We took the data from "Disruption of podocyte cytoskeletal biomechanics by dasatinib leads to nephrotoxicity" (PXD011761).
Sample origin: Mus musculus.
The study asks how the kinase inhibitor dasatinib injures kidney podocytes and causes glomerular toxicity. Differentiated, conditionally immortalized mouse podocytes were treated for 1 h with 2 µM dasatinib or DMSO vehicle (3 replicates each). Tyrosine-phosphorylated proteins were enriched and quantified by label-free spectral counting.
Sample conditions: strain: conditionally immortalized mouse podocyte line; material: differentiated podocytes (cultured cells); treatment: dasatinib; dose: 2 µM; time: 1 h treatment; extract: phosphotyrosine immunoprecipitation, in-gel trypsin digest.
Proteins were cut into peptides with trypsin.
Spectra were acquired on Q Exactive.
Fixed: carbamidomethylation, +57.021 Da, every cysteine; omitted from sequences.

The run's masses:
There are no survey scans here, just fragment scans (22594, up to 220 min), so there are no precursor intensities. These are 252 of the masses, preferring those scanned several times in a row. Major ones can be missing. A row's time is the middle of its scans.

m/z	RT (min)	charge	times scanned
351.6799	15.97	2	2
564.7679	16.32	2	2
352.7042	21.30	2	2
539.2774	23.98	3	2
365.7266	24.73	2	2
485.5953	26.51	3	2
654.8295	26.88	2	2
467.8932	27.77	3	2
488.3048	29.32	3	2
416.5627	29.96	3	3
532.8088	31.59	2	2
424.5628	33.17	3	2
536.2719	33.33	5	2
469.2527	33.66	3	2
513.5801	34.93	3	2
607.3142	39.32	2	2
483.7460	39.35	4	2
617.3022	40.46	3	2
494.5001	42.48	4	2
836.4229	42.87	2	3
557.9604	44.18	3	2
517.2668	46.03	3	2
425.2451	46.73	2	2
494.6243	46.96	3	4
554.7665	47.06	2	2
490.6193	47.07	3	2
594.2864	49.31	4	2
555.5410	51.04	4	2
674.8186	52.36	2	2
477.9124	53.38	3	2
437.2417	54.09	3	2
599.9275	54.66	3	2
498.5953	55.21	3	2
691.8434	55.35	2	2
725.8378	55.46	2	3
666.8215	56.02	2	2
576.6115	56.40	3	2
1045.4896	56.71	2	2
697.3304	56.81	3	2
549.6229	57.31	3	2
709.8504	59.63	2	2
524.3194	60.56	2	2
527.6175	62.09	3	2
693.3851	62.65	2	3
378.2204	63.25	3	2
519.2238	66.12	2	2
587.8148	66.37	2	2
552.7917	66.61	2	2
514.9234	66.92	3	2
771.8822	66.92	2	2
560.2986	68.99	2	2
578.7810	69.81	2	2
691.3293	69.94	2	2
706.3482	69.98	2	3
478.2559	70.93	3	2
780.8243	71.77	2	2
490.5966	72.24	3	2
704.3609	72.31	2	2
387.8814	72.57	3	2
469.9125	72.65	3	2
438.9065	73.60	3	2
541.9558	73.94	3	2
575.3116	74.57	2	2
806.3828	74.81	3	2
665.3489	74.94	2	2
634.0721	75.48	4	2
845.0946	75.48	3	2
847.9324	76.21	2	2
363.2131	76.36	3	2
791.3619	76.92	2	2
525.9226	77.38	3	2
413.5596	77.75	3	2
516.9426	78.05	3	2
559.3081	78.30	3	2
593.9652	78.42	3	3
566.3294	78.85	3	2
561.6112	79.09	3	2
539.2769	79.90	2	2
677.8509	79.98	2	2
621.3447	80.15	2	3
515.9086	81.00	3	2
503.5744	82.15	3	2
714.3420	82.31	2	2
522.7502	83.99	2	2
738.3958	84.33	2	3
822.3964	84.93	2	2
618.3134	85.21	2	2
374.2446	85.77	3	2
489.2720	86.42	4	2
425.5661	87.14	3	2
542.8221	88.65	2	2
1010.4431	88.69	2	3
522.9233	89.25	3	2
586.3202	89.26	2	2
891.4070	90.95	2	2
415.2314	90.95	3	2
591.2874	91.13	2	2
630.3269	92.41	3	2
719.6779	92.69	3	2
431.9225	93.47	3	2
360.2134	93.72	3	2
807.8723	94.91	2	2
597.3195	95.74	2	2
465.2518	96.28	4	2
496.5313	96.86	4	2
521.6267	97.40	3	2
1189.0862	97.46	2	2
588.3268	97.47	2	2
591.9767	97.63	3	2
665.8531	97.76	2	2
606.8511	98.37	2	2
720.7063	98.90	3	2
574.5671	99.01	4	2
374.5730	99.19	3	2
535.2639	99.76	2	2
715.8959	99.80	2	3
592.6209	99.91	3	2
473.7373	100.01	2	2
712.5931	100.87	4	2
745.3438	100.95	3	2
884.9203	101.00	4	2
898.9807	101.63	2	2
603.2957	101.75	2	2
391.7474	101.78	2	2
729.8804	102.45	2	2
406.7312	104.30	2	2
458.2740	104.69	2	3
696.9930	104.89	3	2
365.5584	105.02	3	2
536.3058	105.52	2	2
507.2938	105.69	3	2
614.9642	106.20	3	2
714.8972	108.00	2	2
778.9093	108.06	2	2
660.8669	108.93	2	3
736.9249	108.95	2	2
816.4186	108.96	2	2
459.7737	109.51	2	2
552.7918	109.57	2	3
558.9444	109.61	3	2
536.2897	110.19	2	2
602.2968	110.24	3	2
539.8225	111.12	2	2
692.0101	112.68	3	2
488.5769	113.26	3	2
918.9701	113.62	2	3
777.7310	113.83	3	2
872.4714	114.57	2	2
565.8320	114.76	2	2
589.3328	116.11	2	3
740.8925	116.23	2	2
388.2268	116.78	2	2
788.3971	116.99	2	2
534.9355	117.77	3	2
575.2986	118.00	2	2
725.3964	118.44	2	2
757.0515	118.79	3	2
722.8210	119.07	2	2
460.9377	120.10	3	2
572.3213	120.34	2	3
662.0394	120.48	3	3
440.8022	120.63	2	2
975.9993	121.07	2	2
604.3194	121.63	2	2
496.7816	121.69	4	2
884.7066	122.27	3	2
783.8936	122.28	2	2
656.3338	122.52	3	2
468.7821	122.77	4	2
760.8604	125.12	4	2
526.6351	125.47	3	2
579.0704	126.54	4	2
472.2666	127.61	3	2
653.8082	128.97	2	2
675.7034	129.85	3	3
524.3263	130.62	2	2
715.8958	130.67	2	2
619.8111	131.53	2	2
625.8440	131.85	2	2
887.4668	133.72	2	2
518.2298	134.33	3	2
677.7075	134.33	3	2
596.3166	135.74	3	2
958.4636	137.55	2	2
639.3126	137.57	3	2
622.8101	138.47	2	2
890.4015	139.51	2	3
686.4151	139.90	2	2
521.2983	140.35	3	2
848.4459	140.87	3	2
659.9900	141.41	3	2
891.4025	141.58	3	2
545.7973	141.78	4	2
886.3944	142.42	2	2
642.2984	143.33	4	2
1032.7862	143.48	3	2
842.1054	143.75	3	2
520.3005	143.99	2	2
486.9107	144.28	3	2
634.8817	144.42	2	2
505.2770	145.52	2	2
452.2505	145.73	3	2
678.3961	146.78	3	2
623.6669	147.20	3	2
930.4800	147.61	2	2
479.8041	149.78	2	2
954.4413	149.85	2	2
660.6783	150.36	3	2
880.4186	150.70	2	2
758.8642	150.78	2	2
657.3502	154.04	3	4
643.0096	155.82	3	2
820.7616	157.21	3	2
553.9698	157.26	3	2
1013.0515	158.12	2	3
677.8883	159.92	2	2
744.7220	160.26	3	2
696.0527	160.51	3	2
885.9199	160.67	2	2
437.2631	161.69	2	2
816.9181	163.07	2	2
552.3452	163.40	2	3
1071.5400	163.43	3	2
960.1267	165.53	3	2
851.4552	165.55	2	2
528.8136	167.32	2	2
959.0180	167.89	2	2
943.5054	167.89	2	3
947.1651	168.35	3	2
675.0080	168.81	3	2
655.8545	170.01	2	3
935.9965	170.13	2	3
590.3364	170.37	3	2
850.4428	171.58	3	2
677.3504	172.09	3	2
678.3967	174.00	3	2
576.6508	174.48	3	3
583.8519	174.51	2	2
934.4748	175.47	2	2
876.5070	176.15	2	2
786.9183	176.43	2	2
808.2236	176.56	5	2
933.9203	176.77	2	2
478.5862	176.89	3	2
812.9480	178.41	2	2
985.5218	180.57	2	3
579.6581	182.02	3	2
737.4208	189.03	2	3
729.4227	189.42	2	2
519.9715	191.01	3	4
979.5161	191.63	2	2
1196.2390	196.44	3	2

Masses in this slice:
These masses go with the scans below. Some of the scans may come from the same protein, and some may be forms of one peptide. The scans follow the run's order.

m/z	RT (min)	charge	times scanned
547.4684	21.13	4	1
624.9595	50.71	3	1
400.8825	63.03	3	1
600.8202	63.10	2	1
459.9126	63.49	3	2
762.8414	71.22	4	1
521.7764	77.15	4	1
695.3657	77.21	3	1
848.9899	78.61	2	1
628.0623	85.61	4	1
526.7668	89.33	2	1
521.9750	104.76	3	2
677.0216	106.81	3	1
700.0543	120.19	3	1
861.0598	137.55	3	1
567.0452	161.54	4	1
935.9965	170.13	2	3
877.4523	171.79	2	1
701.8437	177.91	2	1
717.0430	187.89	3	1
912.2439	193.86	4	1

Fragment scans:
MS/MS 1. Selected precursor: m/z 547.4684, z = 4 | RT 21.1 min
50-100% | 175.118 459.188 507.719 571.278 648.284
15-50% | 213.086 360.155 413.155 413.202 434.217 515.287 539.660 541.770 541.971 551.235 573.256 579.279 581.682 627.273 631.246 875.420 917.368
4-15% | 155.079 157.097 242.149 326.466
Suggested sequence: CKPDFYCDSPGCEHCVR [0.90]
Fragment ions:
175.118 → y_1
434.217 → y_3
571.278 → y_4
917.368 → y_7
459.188 → y_7++
507.719 → y_8++
551.235 → y_9++
648.284 → b_5
631.246 → b_5-NH3
213.086 → internal PD
360.155 → internal PDF

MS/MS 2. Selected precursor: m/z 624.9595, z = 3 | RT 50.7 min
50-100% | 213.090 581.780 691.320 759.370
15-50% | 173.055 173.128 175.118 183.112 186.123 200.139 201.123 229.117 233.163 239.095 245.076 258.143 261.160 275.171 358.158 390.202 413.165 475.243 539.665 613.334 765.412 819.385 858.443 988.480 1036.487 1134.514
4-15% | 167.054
Suggested sequence: IDEIMHDSIQDTAEQK [0.90]
Fragment ions:
275.171 → y_2
475.243 → y_4
691.320 → y_6
819.385 → y_7
1134.514 → y_10
229.117 → b_2
358.158 → b_3
258.143 → y_2-NH3
1036.487 → b_9-H2O
201.123 → a_2

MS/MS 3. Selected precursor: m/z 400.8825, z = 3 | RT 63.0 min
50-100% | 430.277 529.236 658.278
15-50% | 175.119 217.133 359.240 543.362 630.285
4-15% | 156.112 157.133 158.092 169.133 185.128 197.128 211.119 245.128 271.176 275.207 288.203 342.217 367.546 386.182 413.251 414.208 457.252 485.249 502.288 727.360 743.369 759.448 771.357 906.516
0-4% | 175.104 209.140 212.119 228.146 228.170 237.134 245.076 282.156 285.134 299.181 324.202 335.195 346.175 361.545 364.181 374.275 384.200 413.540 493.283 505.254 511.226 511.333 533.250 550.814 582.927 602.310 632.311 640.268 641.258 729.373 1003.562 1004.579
Suggested sequence: ARADDELAALR [0.99]
Fragment ions:
175.119 → y_1
288.203 → y_2
359.240 → y_3
430.277 → y_4
543.362 → y_5
228.146 → b_2
299.181 → b_3
414.208 → b_4
529.236 → b_5
658.278 → b_6
771.357 → b_7
386.182 → b_7++
158.092 → y_1-NH3
271.176 → y_2-NH3
342.217 → y_3-NH3
413.251 → y_4-NH3
211.119 → b_2-NH3
282.156 → b_3-NH3
511.226 → b_5-H2O
640.268 → b_6-H2O
641.258 → b_6-NH3
505.254 → b_10-NH3++
630.285 → a_6
743.369 → a_7
157.133 → internal LA-CO
185.128 → internal LA
245.076 → internal DE
Apparently also in the isolation window: VPPFTFHVKK, 3+, precursor 400.57. Ions: b_2 197.128, y_2 275.207, y_3 374.275, y_4 511.333, y_6 759.448, y_7 906.516

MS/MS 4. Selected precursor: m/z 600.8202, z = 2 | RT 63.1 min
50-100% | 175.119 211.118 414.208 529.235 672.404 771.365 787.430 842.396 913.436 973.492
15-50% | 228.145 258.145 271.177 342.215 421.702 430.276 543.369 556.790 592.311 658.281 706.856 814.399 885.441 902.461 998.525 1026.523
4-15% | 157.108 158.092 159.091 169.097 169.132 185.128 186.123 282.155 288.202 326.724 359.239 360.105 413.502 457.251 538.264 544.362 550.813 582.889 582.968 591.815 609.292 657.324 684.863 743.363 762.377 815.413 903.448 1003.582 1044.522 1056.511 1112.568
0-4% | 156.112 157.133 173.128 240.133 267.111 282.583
The same neutral mass as scan 3, at another charge and at about the same time. Shared peaks include that scan's b_4, b_5, b_6, b_7, y_1, y_2, y_3 and y_4.
Suggested sequence: ARADDELAALR [0.99]
Fragment ions:
175.119 → y_1
288.202 → y_2
359.239 → y_3
430.276 → y_4
672.404 → y_6
787.430 → y_7
902.461 → y_8
973.492 → y_9
228.145 → b_2
414.208 → b_4
529.235 → b_5
658.281 → b_6
771.365 → b_7
842.396 → b_8
421.702 → b_8++
913.436 → b_9
1026.523 → b_10
157.108 → y_1-H2O
158.092 → y_1-NH3
271.177 → y_2-NH3
342.215 → y_3-NH3
1112.568 → y_10-NH3
556.790 → y_10-NH3++
211.118 → b_2-NH3
282.155 → b_3-NH3
743.363 → a_7
814.399 → a_8
885.441 → a_9
998.525 → a_10
591.815 → precursor-H2O++
592.311 → precursor-NH3++
157.133 → internal LA-CO
185.128 → internal LA
360.105 → internal DDE

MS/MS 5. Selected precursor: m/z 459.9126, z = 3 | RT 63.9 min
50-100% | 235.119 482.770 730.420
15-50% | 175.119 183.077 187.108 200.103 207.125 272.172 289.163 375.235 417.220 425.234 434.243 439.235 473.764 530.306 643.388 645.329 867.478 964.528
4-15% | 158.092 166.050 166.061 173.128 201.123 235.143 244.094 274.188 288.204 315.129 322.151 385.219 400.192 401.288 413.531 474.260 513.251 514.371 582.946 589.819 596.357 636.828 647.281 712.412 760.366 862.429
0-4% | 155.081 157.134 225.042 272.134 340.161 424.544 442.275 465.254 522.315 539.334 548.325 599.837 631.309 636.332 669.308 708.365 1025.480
Suggested sequence: AQDVPHSLLQGGR [0.99]
Fragment ions:
175.119 → y_1
289.163 → y_3
417.220 → y_4
530.306 → y_5
643.388 → y_6
730.420 → y_7
867.478 → y_8
434.243 → y_8++
964.528 → y_9
482.770 → y_9++
589.819 → y_11++
200.103 → b_2
315.129 → b_3
158.092 → y_1-NH3
272.134 → y_3-NH3
400.192 → y_4-NH3
712.412 → y_7-H2O
425.234 → y_8-H2O++
473.764 → y_9-H2O++
474.260 → y_9-NH3++
645.329 → y_12-NH3++
183.077 → b_2-NH3
173.128 → internal SL-CO
201.123 → internal SL
207.125 → internal PH-CO
235.119 → internal PH
244.094 → internal QD
322.151 → internal PHS

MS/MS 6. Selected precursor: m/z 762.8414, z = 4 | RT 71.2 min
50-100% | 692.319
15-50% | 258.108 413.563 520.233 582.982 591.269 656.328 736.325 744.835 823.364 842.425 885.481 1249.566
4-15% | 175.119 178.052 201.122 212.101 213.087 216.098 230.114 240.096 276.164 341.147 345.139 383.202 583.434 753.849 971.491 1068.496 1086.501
Suggested sequence: SQEM(+15.99)VHLVNKEPSETPDQCMTADETR [0.90]
Fragment ions:
175.119 → y_1
276.164 → y_2
520.233 → y_4
591.269 → y_5
692.319 → y_6
823.364 → y_7
216.098 → b_2
345.139 → b_3
656.328 → b_11++
213.087 → internal PD
230.114 → internal QE-CO
240.096 → internal QE-H2O
258.108 → internal QE
341.147 → internal PDQ

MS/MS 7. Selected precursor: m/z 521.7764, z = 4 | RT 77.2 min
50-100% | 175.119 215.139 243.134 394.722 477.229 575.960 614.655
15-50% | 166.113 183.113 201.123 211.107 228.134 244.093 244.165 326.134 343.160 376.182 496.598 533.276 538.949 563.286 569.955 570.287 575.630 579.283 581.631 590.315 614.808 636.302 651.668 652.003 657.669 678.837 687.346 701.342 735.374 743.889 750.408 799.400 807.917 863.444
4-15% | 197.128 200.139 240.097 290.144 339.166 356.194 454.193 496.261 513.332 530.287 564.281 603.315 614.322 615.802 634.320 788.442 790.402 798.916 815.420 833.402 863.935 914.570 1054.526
Suggested sequence: LEVQQLQADRDSLQERR [0.99]
Fragment ions:
175.119 → y_1
166.113 → y_2++
788.442 → y_6
394.722 → y_6++
530.287 → y_8++
687.346 → y_11++
743.889 → y_12++
496.261 → y_12+++
807.917 → y_13++
538.949 → y_13+++
581.631 → y_14+++
614.655 → y_15+++
657.669 → y_16+++
243.134 → b_2
579.283 → y_9-NH3++
614.808 → y_10-NH3++
678.837 → y_11-NH3++
735.374 → y_12-NH3++
798.916 → y_13-H2O++
799.400 → y_13-NH3++
215.139 → a_2
183.113 → internal SL-H2O
200.139 → internal VQ-CO
201.123 → internal SL
228.134 → internal VQ
356.194 → internal VQQ
496.598 → y_12+++ isotope

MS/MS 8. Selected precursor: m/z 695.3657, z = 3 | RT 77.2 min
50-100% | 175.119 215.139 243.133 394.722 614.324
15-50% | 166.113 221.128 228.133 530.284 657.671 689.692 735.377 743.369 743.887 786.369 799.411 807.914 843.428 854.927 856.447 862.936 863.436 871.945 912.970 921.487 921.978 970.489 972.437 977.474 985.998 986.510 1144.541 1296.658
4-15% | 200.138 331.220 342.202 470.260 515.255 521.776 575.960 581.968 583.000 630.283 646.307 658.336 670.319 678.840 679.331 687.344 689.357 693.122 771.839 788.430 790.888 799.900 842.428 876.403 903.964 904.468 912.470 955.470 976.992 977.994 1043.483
The same neutral mass as scan 7, at another charge and at about the same time. Shared peaks include scan 7's y_2++, y_6, y_6++, y_8++, y_11++, y_12++, y_13++ and y_16+++.
Suggested sequence: LEVQQLQADRDSLQERR [0.99]
Fragment ions:
175.119 → y_1
331.220 → y_2
166.113 → y_2++
788.430 → y_6
394.722 → y_6++
530.284 → y_8++
687.344 → y_11++
743.887 → y_12++
807.914 → y_13++
871.945 → y_14++
921.487 → y_15++
985.998 → y_16++
657.671 → y_16+++
243.133 → b_2
342.202 → b_3
470.260 → b_4
1296.658 → b_11
521.776 → y_8-NH3++
678.840 → y_11-NH3++
735.377 → y_12-NH3++
799.411 → y_13-NH3++
862.936 → y_14-H2O++
863.436 → y_14-NH3++
912.470 → y_15-H2O++
912.970 → y_15-NH3++
976.992 → y_16-H2O++
215.139 → a_2
689.357 → precursor-H2O+++
689.692 → precursor-NH3+++
200.138 → internal VQ-CO
228.133 → internal VQ

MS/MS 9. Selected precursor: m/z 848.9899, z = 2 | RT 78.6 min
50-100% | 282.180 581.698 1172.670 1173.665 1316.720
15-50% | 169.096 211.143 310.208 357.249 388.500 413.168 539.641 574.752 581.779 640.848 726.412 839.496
Suggested sequence: APLVGSPVHLGPSQPLK [0.90]
Fragment ions:
357.249 → y_3
726.412 → y_7
839.496 → y_8
1172.670 → y_11
1316.720 → y_13
169.096 → b_2
282.180 → b_3
211.143 → internal PL
1173.665 → y_11 isotope

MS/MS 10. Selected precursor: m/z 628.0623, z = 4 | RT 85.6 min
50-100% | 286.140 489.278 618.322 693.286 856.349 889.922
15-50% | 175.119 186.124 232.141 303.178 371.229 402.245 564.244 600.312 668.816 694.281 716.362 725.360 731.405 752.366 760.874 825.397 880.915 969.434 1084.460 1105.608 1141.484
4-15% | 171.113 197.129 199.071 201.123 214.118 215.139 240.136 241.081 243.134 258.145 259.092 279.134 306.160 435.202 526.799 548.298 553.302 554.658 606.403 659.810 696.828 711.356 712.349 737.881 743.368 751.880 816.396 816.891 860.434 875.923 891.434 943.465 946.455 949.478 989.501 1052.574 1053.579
Suggested sequence: EKHEAEVQRDNLAEELESVAGR [0.99]
Fragment ions:
175.119 → y_1
232.141 → y_2
303.178 → y_3
402.245 → y_4
489.278 → y_5
618.322 → y_6
731.405 → y_7
989.501 → y_9
258.145 → b_2
668.816 → b_11++
725.360 → b_12++
760.874 → b_13++
825.397 → b_14++
889.922 → b_15++
946.455 → b_16++
600.312 → y_6-H2O
949.478 → y_17-NH3++
240.136 → b_2-H2O
659.810 → b_11-H2O++
716.362 → b_12-H2O++
751.880 → b_13-H2O++
752.366 → b_13-NH3++
816.396 → b_14-H2O++
816.891 → b_14-NH3++
880.915 → b_15-H2O++
215.139 → internal EL-CO
241.081 → internal EE-H2O
243.134 → internal EL
259.092 → internal EE
Apparently also in the isolation window: LGDLYEEEMR, 2+, precursor 627.79. Ions: b_2 171.113, b_3 286.140, y_2 306.160, y_3 435.202, y_4 564.244, y_5 693.286, y_6 856.349, y_7 969.434, y_8 1084.460, y_9 1141.484

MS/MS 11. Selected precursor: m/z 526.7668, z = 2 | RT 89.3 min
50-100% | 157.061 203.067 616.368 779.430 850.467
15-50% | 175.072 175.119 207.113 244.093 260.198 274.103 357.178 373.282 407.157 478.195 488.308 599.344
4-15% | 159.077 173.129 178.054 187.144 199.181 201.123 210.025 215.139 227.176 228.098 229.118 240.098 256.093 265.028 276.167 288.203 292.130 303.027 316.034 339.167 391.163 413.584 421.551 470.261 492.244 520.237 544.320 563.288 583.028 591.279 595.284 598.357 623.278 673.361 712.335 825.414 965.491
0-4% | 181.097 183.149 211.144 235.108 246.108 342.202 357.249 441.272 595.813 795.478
Suggested sequence: SDAYQDLIK [0.99]
Fragment ions:
260.198 → y_2
373.282 → y_3
488.308 → y_4
616.368 → y_5
779.430 → y_6
850.467 → y_7
965.491 → y_8
203.067 → b_2
274.103 → b_3
598.357 → y_5-H2O
599.344 → y_5-NH3
256.093 → b_3-H2O
175.072 → a_2
246.108 → a_3
199.181 → internal LI-CO
201.123 → internal DL-CO
207.113 → internal AY-CO
227.176 → internal LI
229.118 → internal DL
235.108 → internal AY
244.093 → internal QD
292.130 → internal YQ
342.202 → internal DLI
357.178 → internal QDL
407.157 → internal YQD
470.261 → internal QDLI
478.195 → internal DAYQ
520.237 → internal YQDL

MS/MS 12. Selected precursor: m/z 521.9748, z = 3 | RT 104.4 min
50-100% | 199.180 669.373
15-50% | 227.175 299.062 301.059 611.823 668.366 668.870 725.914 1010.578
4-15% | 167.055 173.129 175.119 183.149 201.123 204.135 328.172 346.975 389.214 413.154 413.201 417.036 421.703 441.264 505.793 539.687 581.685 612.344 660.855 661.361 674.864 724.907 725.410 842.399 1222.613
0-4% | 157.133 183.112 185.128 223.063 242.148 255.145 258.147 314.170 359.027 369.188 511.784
Suggested sequence: ILNGRPPLGFLNPR [0.90]
Fragment ions:
175.119 → y_1
1010.578 → y_9
505.793 → y_9++
612.344 → y_11++
669.373 → y_12++
725.914 → y_13++
227.175 → b_2
255.145 → y_2-NH3
369.188 → y_3-NH3
660.855 → y_12-NH3++
199.180 → a_2
328.172 → internal NGR

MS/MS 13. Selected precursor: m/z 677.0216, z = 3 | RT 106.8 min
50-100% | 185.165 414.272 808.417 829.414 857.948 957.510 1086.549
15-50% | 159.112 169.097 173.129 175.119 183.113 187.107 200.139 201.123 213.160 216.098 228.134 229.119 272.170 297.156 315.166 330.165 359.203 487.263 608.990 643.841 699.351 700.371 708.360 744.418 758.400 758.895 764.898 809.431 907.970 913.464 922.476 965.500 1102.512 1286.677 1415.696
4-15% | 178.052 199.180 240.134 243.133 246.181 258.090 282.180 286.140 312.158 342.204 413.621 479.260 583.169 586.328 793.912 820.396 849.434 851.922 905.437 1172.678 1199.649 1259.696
Suggested sequence: VSQVSLESLEKENVQSPR [0.99]
Fragment ions:
175.119 → y_1
272.170 → y_2
359.203 → y_3
487.263 → y_4
586.328 → y_5
700.371 → y_6
829.414 → y_7
957.510 → y_8
479.260 → y_8++
1086.549 → y_9
1199.649 → y_10
1286.677 → y_11
643.841 → y_11++
1415.696 → y_12
708.360 → y_12++
764.898 → y_13++
808.417 → y_14++
857.948 → y_15++
965.500 → y_17++
187.107 → b_2
315.166 → b_3
699.351 → y_12-H2O++
849.434 → y_15-NH3++
913.464 → y_16-NH3++
169.097 → b_2-H2O
297.156 → b_3-H2O
159.112 → a_2
173.129 → internal SL-CO
183.113 → internal SL-H2O
200.139 → internal QV-CO
201.123 → internal SL
216.098 → internal SQ
228.134 → internal QV
243.133 → internal LE
330.165 → internal SLE

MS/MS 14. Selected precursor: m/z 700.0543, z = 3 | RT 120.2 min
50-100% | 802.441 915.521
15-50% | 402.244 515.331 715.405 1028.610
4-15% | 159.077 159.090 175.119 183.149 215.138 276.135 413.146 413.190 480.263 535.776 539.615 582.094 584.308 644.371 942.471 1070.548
Suggested sequence: VKTLEEQNQLLSAELGGLR [0.99]
Fragment ions:
175.119 → y_1
402.244 → y_4
515.331 → y_5
644.371 → y_6
715.405 → y_7
802.441 → y_8
915.521 → y_9
1028.610 → y_10
942.471 → b_8
1070.548 → b_9
535.776 → b_9++
159.077 → internal SA
215.138 → internal TL

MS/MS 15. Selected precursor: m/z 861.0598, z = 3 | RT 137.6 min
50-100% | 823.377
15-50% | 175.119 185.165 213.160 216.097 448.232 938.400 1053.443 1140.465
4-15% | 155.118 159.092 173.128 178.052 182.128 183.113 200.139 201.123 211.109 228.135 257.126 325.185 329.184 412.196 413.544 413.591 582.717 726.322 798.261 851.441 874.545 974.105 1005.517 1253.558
Suggested sequence: VLEDEEGAKDIELSDDPYDCIR [0.90]
Fragment ions:
175.119 → y_1
448.232 → y_3
726.322 → y_5
823.377 → y_6
412.196 → y_6++
938.400 → y_7
1053.443 → y_8
1140.465 → y_9
1253.558 → y_10
213.160 → b_2
185.165 → a_2
173.128 → internal LS-CO
183.113 → internal LS-H2O
200.139 → internal AK
201.123 → internal LS

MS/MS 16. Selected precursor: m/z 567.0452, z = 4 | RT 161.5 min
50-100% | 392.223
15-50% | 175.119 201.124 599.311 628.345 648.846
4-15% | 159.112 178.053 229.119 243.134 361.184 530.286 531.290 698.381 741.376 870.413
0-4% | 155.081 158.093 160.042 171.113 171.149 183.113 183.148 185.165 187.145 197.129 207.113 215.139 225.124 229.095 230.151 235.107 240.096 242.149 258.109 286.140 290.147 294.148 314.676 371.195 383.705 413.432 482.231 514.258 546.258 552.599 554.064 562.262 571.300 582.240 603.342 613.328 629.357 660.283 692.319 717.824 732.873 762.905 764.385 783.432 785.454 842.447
Suggested sequence: AGLELEQEVVGLEDPRHFAR [0.99]
Fragment ions:
175.119 → y_1
530.286 → y_4
783.432 → y_6
392.223 → y_6++
514.258 → y_8++
599.311 → y_10++
648.846 → y_11++
698.381 → y_12++
762.905 → y_13++
242.149 → b_3
371.195 → b_4
613.328 → b_6
741.376 → b_7
870.413 → b_8
158.093 → y_1-NH3
383.705 → y_6-NH3++
171.113 → internal GL
201.124 → internal EV-CO
215.139 → internal LE-CO
225.124 → internal LE-H2O
229.119 → internal EV
240.096 → internal EQ-H2O
243.134 → internal LE
258.109 → internal EQ

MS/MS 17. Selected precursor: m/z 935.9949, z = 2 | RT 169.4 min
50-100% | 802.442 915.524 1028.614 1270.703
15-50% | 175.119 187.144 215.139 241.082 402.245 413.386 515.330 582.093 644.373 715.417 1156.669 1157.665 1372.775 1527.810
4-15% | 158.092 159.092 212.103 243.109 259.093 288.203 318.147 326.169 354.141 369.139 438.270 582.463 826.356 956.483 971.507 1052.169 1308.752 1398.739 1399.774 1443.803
Compared with scan 14, this peptide measures about 227.17 Da lighter. Shared peaks include that scan's y_1, y_4, y_5, y_6, y_7, y_8, y_9 and y_10.
Suggested sequence: TLEEQNQLLSAELGGLR [0.99]
Fragment ions:
175.119 → y_1
288.203 → y_2
402.245 → y_4
515.330 → y_5
644.373 → y_6
715.417 → y_7
802.442 → y_8
915.524 → y_9
1028.614 → y_10
1156.669 → y_11
1270.703 → y_12
1527.810 → y_14
215.139 → b_2
158.092 → y_1-NH3
326.169 → b_3-H2O
826.356 → b_7-NH3
187.144 → a_2
241.082 → internal EE-H2O
243.109 → internal QN
259.093 → internal EE
1157.665 → y_11 isotope

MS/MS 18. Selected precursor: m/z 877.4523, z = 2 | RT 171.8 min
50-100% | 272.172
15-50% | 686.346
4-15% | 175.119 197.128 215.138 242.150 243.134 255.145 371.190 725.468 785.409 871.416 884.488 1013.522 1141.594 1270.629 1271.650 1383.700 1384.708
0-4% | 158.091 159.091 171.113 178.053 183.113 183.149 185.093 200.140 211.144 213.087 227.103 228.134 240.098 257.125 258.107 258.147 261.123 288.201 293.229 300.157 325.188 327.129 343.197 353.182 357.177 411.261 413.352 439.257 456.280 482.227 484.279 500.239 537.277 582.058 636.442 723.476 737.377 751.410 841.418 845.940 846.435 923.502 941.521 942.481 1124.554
Relative to scan 16, this peptide measures about 511.26 Da lighter. Shared peaks include scan 16's b_3, b_4 and y_1. Shifted by that mass: that scan's y_6 to 272.172 (y_2 here).
Suggested sequence: AGLELEQEVVGLEDPR [0.99]
Fragment ions:
175.119 → y_1
272.172 → y_2
686.346 → y_6
785.409 → y_7
884.488 → y_8
1013.522 → y_9
1141.594 → y_10
1270.629 → y_11
1383.700 → y_12
242.150 → b_3
371.190 → b_4
484.279 → b_5
158.091 → y_1-NH3
255.145 → y_2-NH3
1124.554 → y_10-NH3
353.182 → b_4-H2O
343.197 → a_4
456.280 → a_5
171.113 → internal GL
185.093 → internal DP-CO
213.087 → internal DP
215.138 → internal LE-CO
240.098 → internal EQ-H2O
243.134 → internal LE
258.107 → internal EQ
300.157 → internal GLE
357.177 → internal QEV
500.239 → internal ELEQ
1384.708 → y_12 isotope

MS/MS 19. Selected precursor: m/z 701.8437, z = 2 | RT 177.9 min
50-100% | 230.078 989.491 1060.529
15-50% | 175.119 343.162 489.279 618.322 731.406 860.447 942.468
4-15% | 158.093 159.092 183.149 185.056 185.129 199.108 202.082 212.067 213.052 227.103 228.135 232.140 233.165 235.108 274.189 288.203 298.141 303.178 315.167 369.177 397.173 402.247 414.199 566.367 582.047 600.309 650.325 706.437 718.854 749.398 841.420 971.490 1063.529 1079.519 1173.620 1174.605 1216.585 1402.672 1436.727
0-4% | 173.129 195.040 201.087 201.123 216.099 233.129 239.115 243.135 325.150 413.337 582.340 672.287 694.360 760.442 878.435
Relative to scan 10, the neutral mass is about 1106.55 Da lighter. Recurring here: scan 10's y_1, y_2, y_3, y_4, y_5, y_6, y_7 and y_9.
Suggested sequence: DNLAEELESVAGR [0.99]
Fragment ions:
175.119 → y_1
232.140 → y_2
303.178 → y_3
402.247 → y_4
489.279 → y_5
618.322 → y_6
731.406 → y_7
860.447 → y_8
989.491 → y_9
1060.529 → y_10
1173.620 → y_11
230.078 → b_2
343.162 → b_3
414.199 → b_4
672.287 → b_6
158.093 → y_1-NH3
600.309 → y_6-H2O
971.490 → y_9-H2O
212.067 → b_2-H2O
213.052 → b_2-NH3
325.150 → b_3-H2O
397.173 → b_4-NH3
202.082 → a_2
315.167 → a_3
185.129 → internal LA
201.087 → internal AE
228.135 → internal NL
243.135 → internal EL

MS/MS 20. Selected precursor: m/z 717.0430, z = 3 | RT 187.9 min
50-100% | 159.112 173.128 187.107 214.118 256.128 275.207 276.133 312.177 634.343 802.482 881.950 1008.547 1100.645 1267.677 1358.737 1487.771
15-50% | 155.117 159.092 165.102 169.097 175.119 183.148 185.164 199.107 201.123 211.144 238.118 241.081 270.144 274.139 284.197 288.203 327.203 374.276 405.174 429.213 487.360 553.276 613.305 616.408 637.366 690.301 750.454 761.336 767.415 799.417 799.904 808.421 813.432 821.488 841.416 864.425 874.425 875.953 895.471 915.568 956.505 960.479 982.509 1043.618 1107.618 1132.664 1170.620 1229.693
Suggested sequence: VSSIFQEEEGQIWELVKK [0.99]
Fragment ions:
275.207 → y_2
374.276 → y_3
487.360 → y_4
616.408 → y_5
802.482 → y_6
915.568 → y_7
1043.618 → y_8
1100.645 → y_9
1229.693 → y_10
1358.737 → y_11
1487.771 → y_12
808.421 → y_13++
881.950 → y_14++
187.107 → b_2
274.139 → b_3
799.417 → y_13-H2O++
799.904 → y_13-NH3++
169.097 → b_2-H2O
256.128 → b_3-H2O
159.112 → a_2
173.128 → internal SI-CO
201.123 → internal SI
276.133 → internal FQ
405.174 → internal FQE
429.213 → internal IWE
159.092 → imm. W
Apparently also in the isolation window: AAALVLQTIWGYK, 2+, precursor 717.41. Ions: b_3 214.118, b_4 327.203, y_4 553.276, y_7 895.471, y_8 1008.547, y_9 1107.618

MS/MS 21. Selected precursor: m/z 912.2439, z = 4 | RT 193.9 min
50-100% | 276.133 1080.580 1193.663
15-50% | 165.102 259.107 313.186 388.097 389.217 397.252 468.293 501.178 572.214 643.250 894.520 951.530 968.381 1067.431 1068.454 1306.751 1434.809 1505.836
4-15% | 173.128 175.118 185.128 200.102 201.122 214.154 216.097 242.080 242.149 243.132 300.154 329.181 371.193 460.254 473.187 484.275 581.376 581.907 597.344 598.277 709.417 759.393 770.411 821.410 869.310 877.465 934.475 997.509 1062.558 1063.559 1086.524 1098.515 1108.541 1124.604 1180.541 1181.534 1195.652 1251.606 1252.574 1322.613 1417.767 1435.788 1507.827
Suggested sequence: FQLAVEALEQEKQGLQSQIAQILEGGQQLAHLK [0.90]
Fragment ions:
397.252 → y_3
468.293 → y_4
581.376 → y_5
894.520 → y_8
951.530 → y_9
1080.580 → y_10
1193.663 → y_11
597.344 → y_11++
1306.751 → y_12
1434.809 → y_13
1505.836 → y_14
276.133 → b_2
389.217 → b_3
460.254 → b_4
759.393 → b_7
1062.558 → y_10-H2O
1063.559 → y_10-NH3
1417.767 → y_13-NH3
1435.788 → y_26-NH3++
259.107 → b_2-NH3
185.128 → internal LA
200.102 → internal AQ
214.154 → internal QL-CO
216.097 → internal QS
242.149 → internal QL
243.132 → internal LE
300.154 → internal AVE
313.186 → internal QLA
329.181 → internal LQS
371.193 → internal LEQ
484.275 → internal QILE

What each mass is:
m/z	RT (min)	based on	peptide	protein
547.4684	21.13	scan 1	CKPDFYCDSPGCEHCVR	Fas
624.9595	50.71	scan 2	IDEIMHDSIQDTAEQK	Fas
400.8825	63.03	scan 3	ARADDELAALR	Nes
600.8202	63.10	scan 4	ARADDELAALR	Nes
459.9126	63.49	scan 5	AQDVPHSLLQGGR	Nes
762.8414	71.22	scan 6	SQEM(+15.99)VHLVNKEPSETPDQCMTADETR	Cd44
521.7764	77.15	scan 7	LEVQQLQADRDSLQERR	Nes
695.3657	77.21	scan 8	LEVQQLQADRDSLQERR	Nes
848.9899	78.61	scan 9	APLVGSPVHLGPSQPLK	Nes
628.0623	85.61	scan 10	EKHEAEVQRDNLAEELESVAGR	Nes
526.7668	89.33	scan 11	SDAYQDLIK	Fas
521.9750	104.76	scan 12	ILNGRPPLGFLNPR	Tpp1
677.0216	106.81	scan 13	VSQVSLESLEKENVQSPR	Nes
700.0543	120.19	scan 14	VKTLEEQNQLLSAELGGLR	Nes
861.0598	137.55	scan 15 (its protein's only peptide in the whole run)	VLEDEEGAKDIELSDDPYDCIR	Exosc7 (rests on one peptide)
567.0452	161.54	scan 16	AGLELEQEVVGLEDPRHFAR	Nes
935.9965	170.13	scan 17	TLEEQNQLLSAELGGLR	Nes
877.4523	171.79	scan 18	AGLELEQEVVGLEDPR	Nes
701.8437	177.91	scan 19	DNLAEELESVAGR	Nes
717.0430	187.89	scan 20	VSSIFQEEEGQIWELVKK	Nes
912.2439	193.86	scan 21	FQLAVEALEQEKQGLQSQIAQILEGGQQLAHLK	Nes

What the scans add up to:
- Scans 1, 2 and 11: 3 peptides of Tumor necrosis factor receptor superfamily member 6 (Fas, P25446). These scans cover residues 125-141, 251-266 and 280-288 of its 327 residues.
- Scans 3, 4, 5, 7, 8, 9, 10, 13, 14, 16, 17, 18, 19, 20 and 21: 13 peptides of Nestin (Nes, Q6P5H2). These scans cover residues 26-44, 54-64, 73-94, 224-240, 261-293, 407-419, 483-500, 879-896, 1354-1373 and 1832-1848 of its 1864 residues.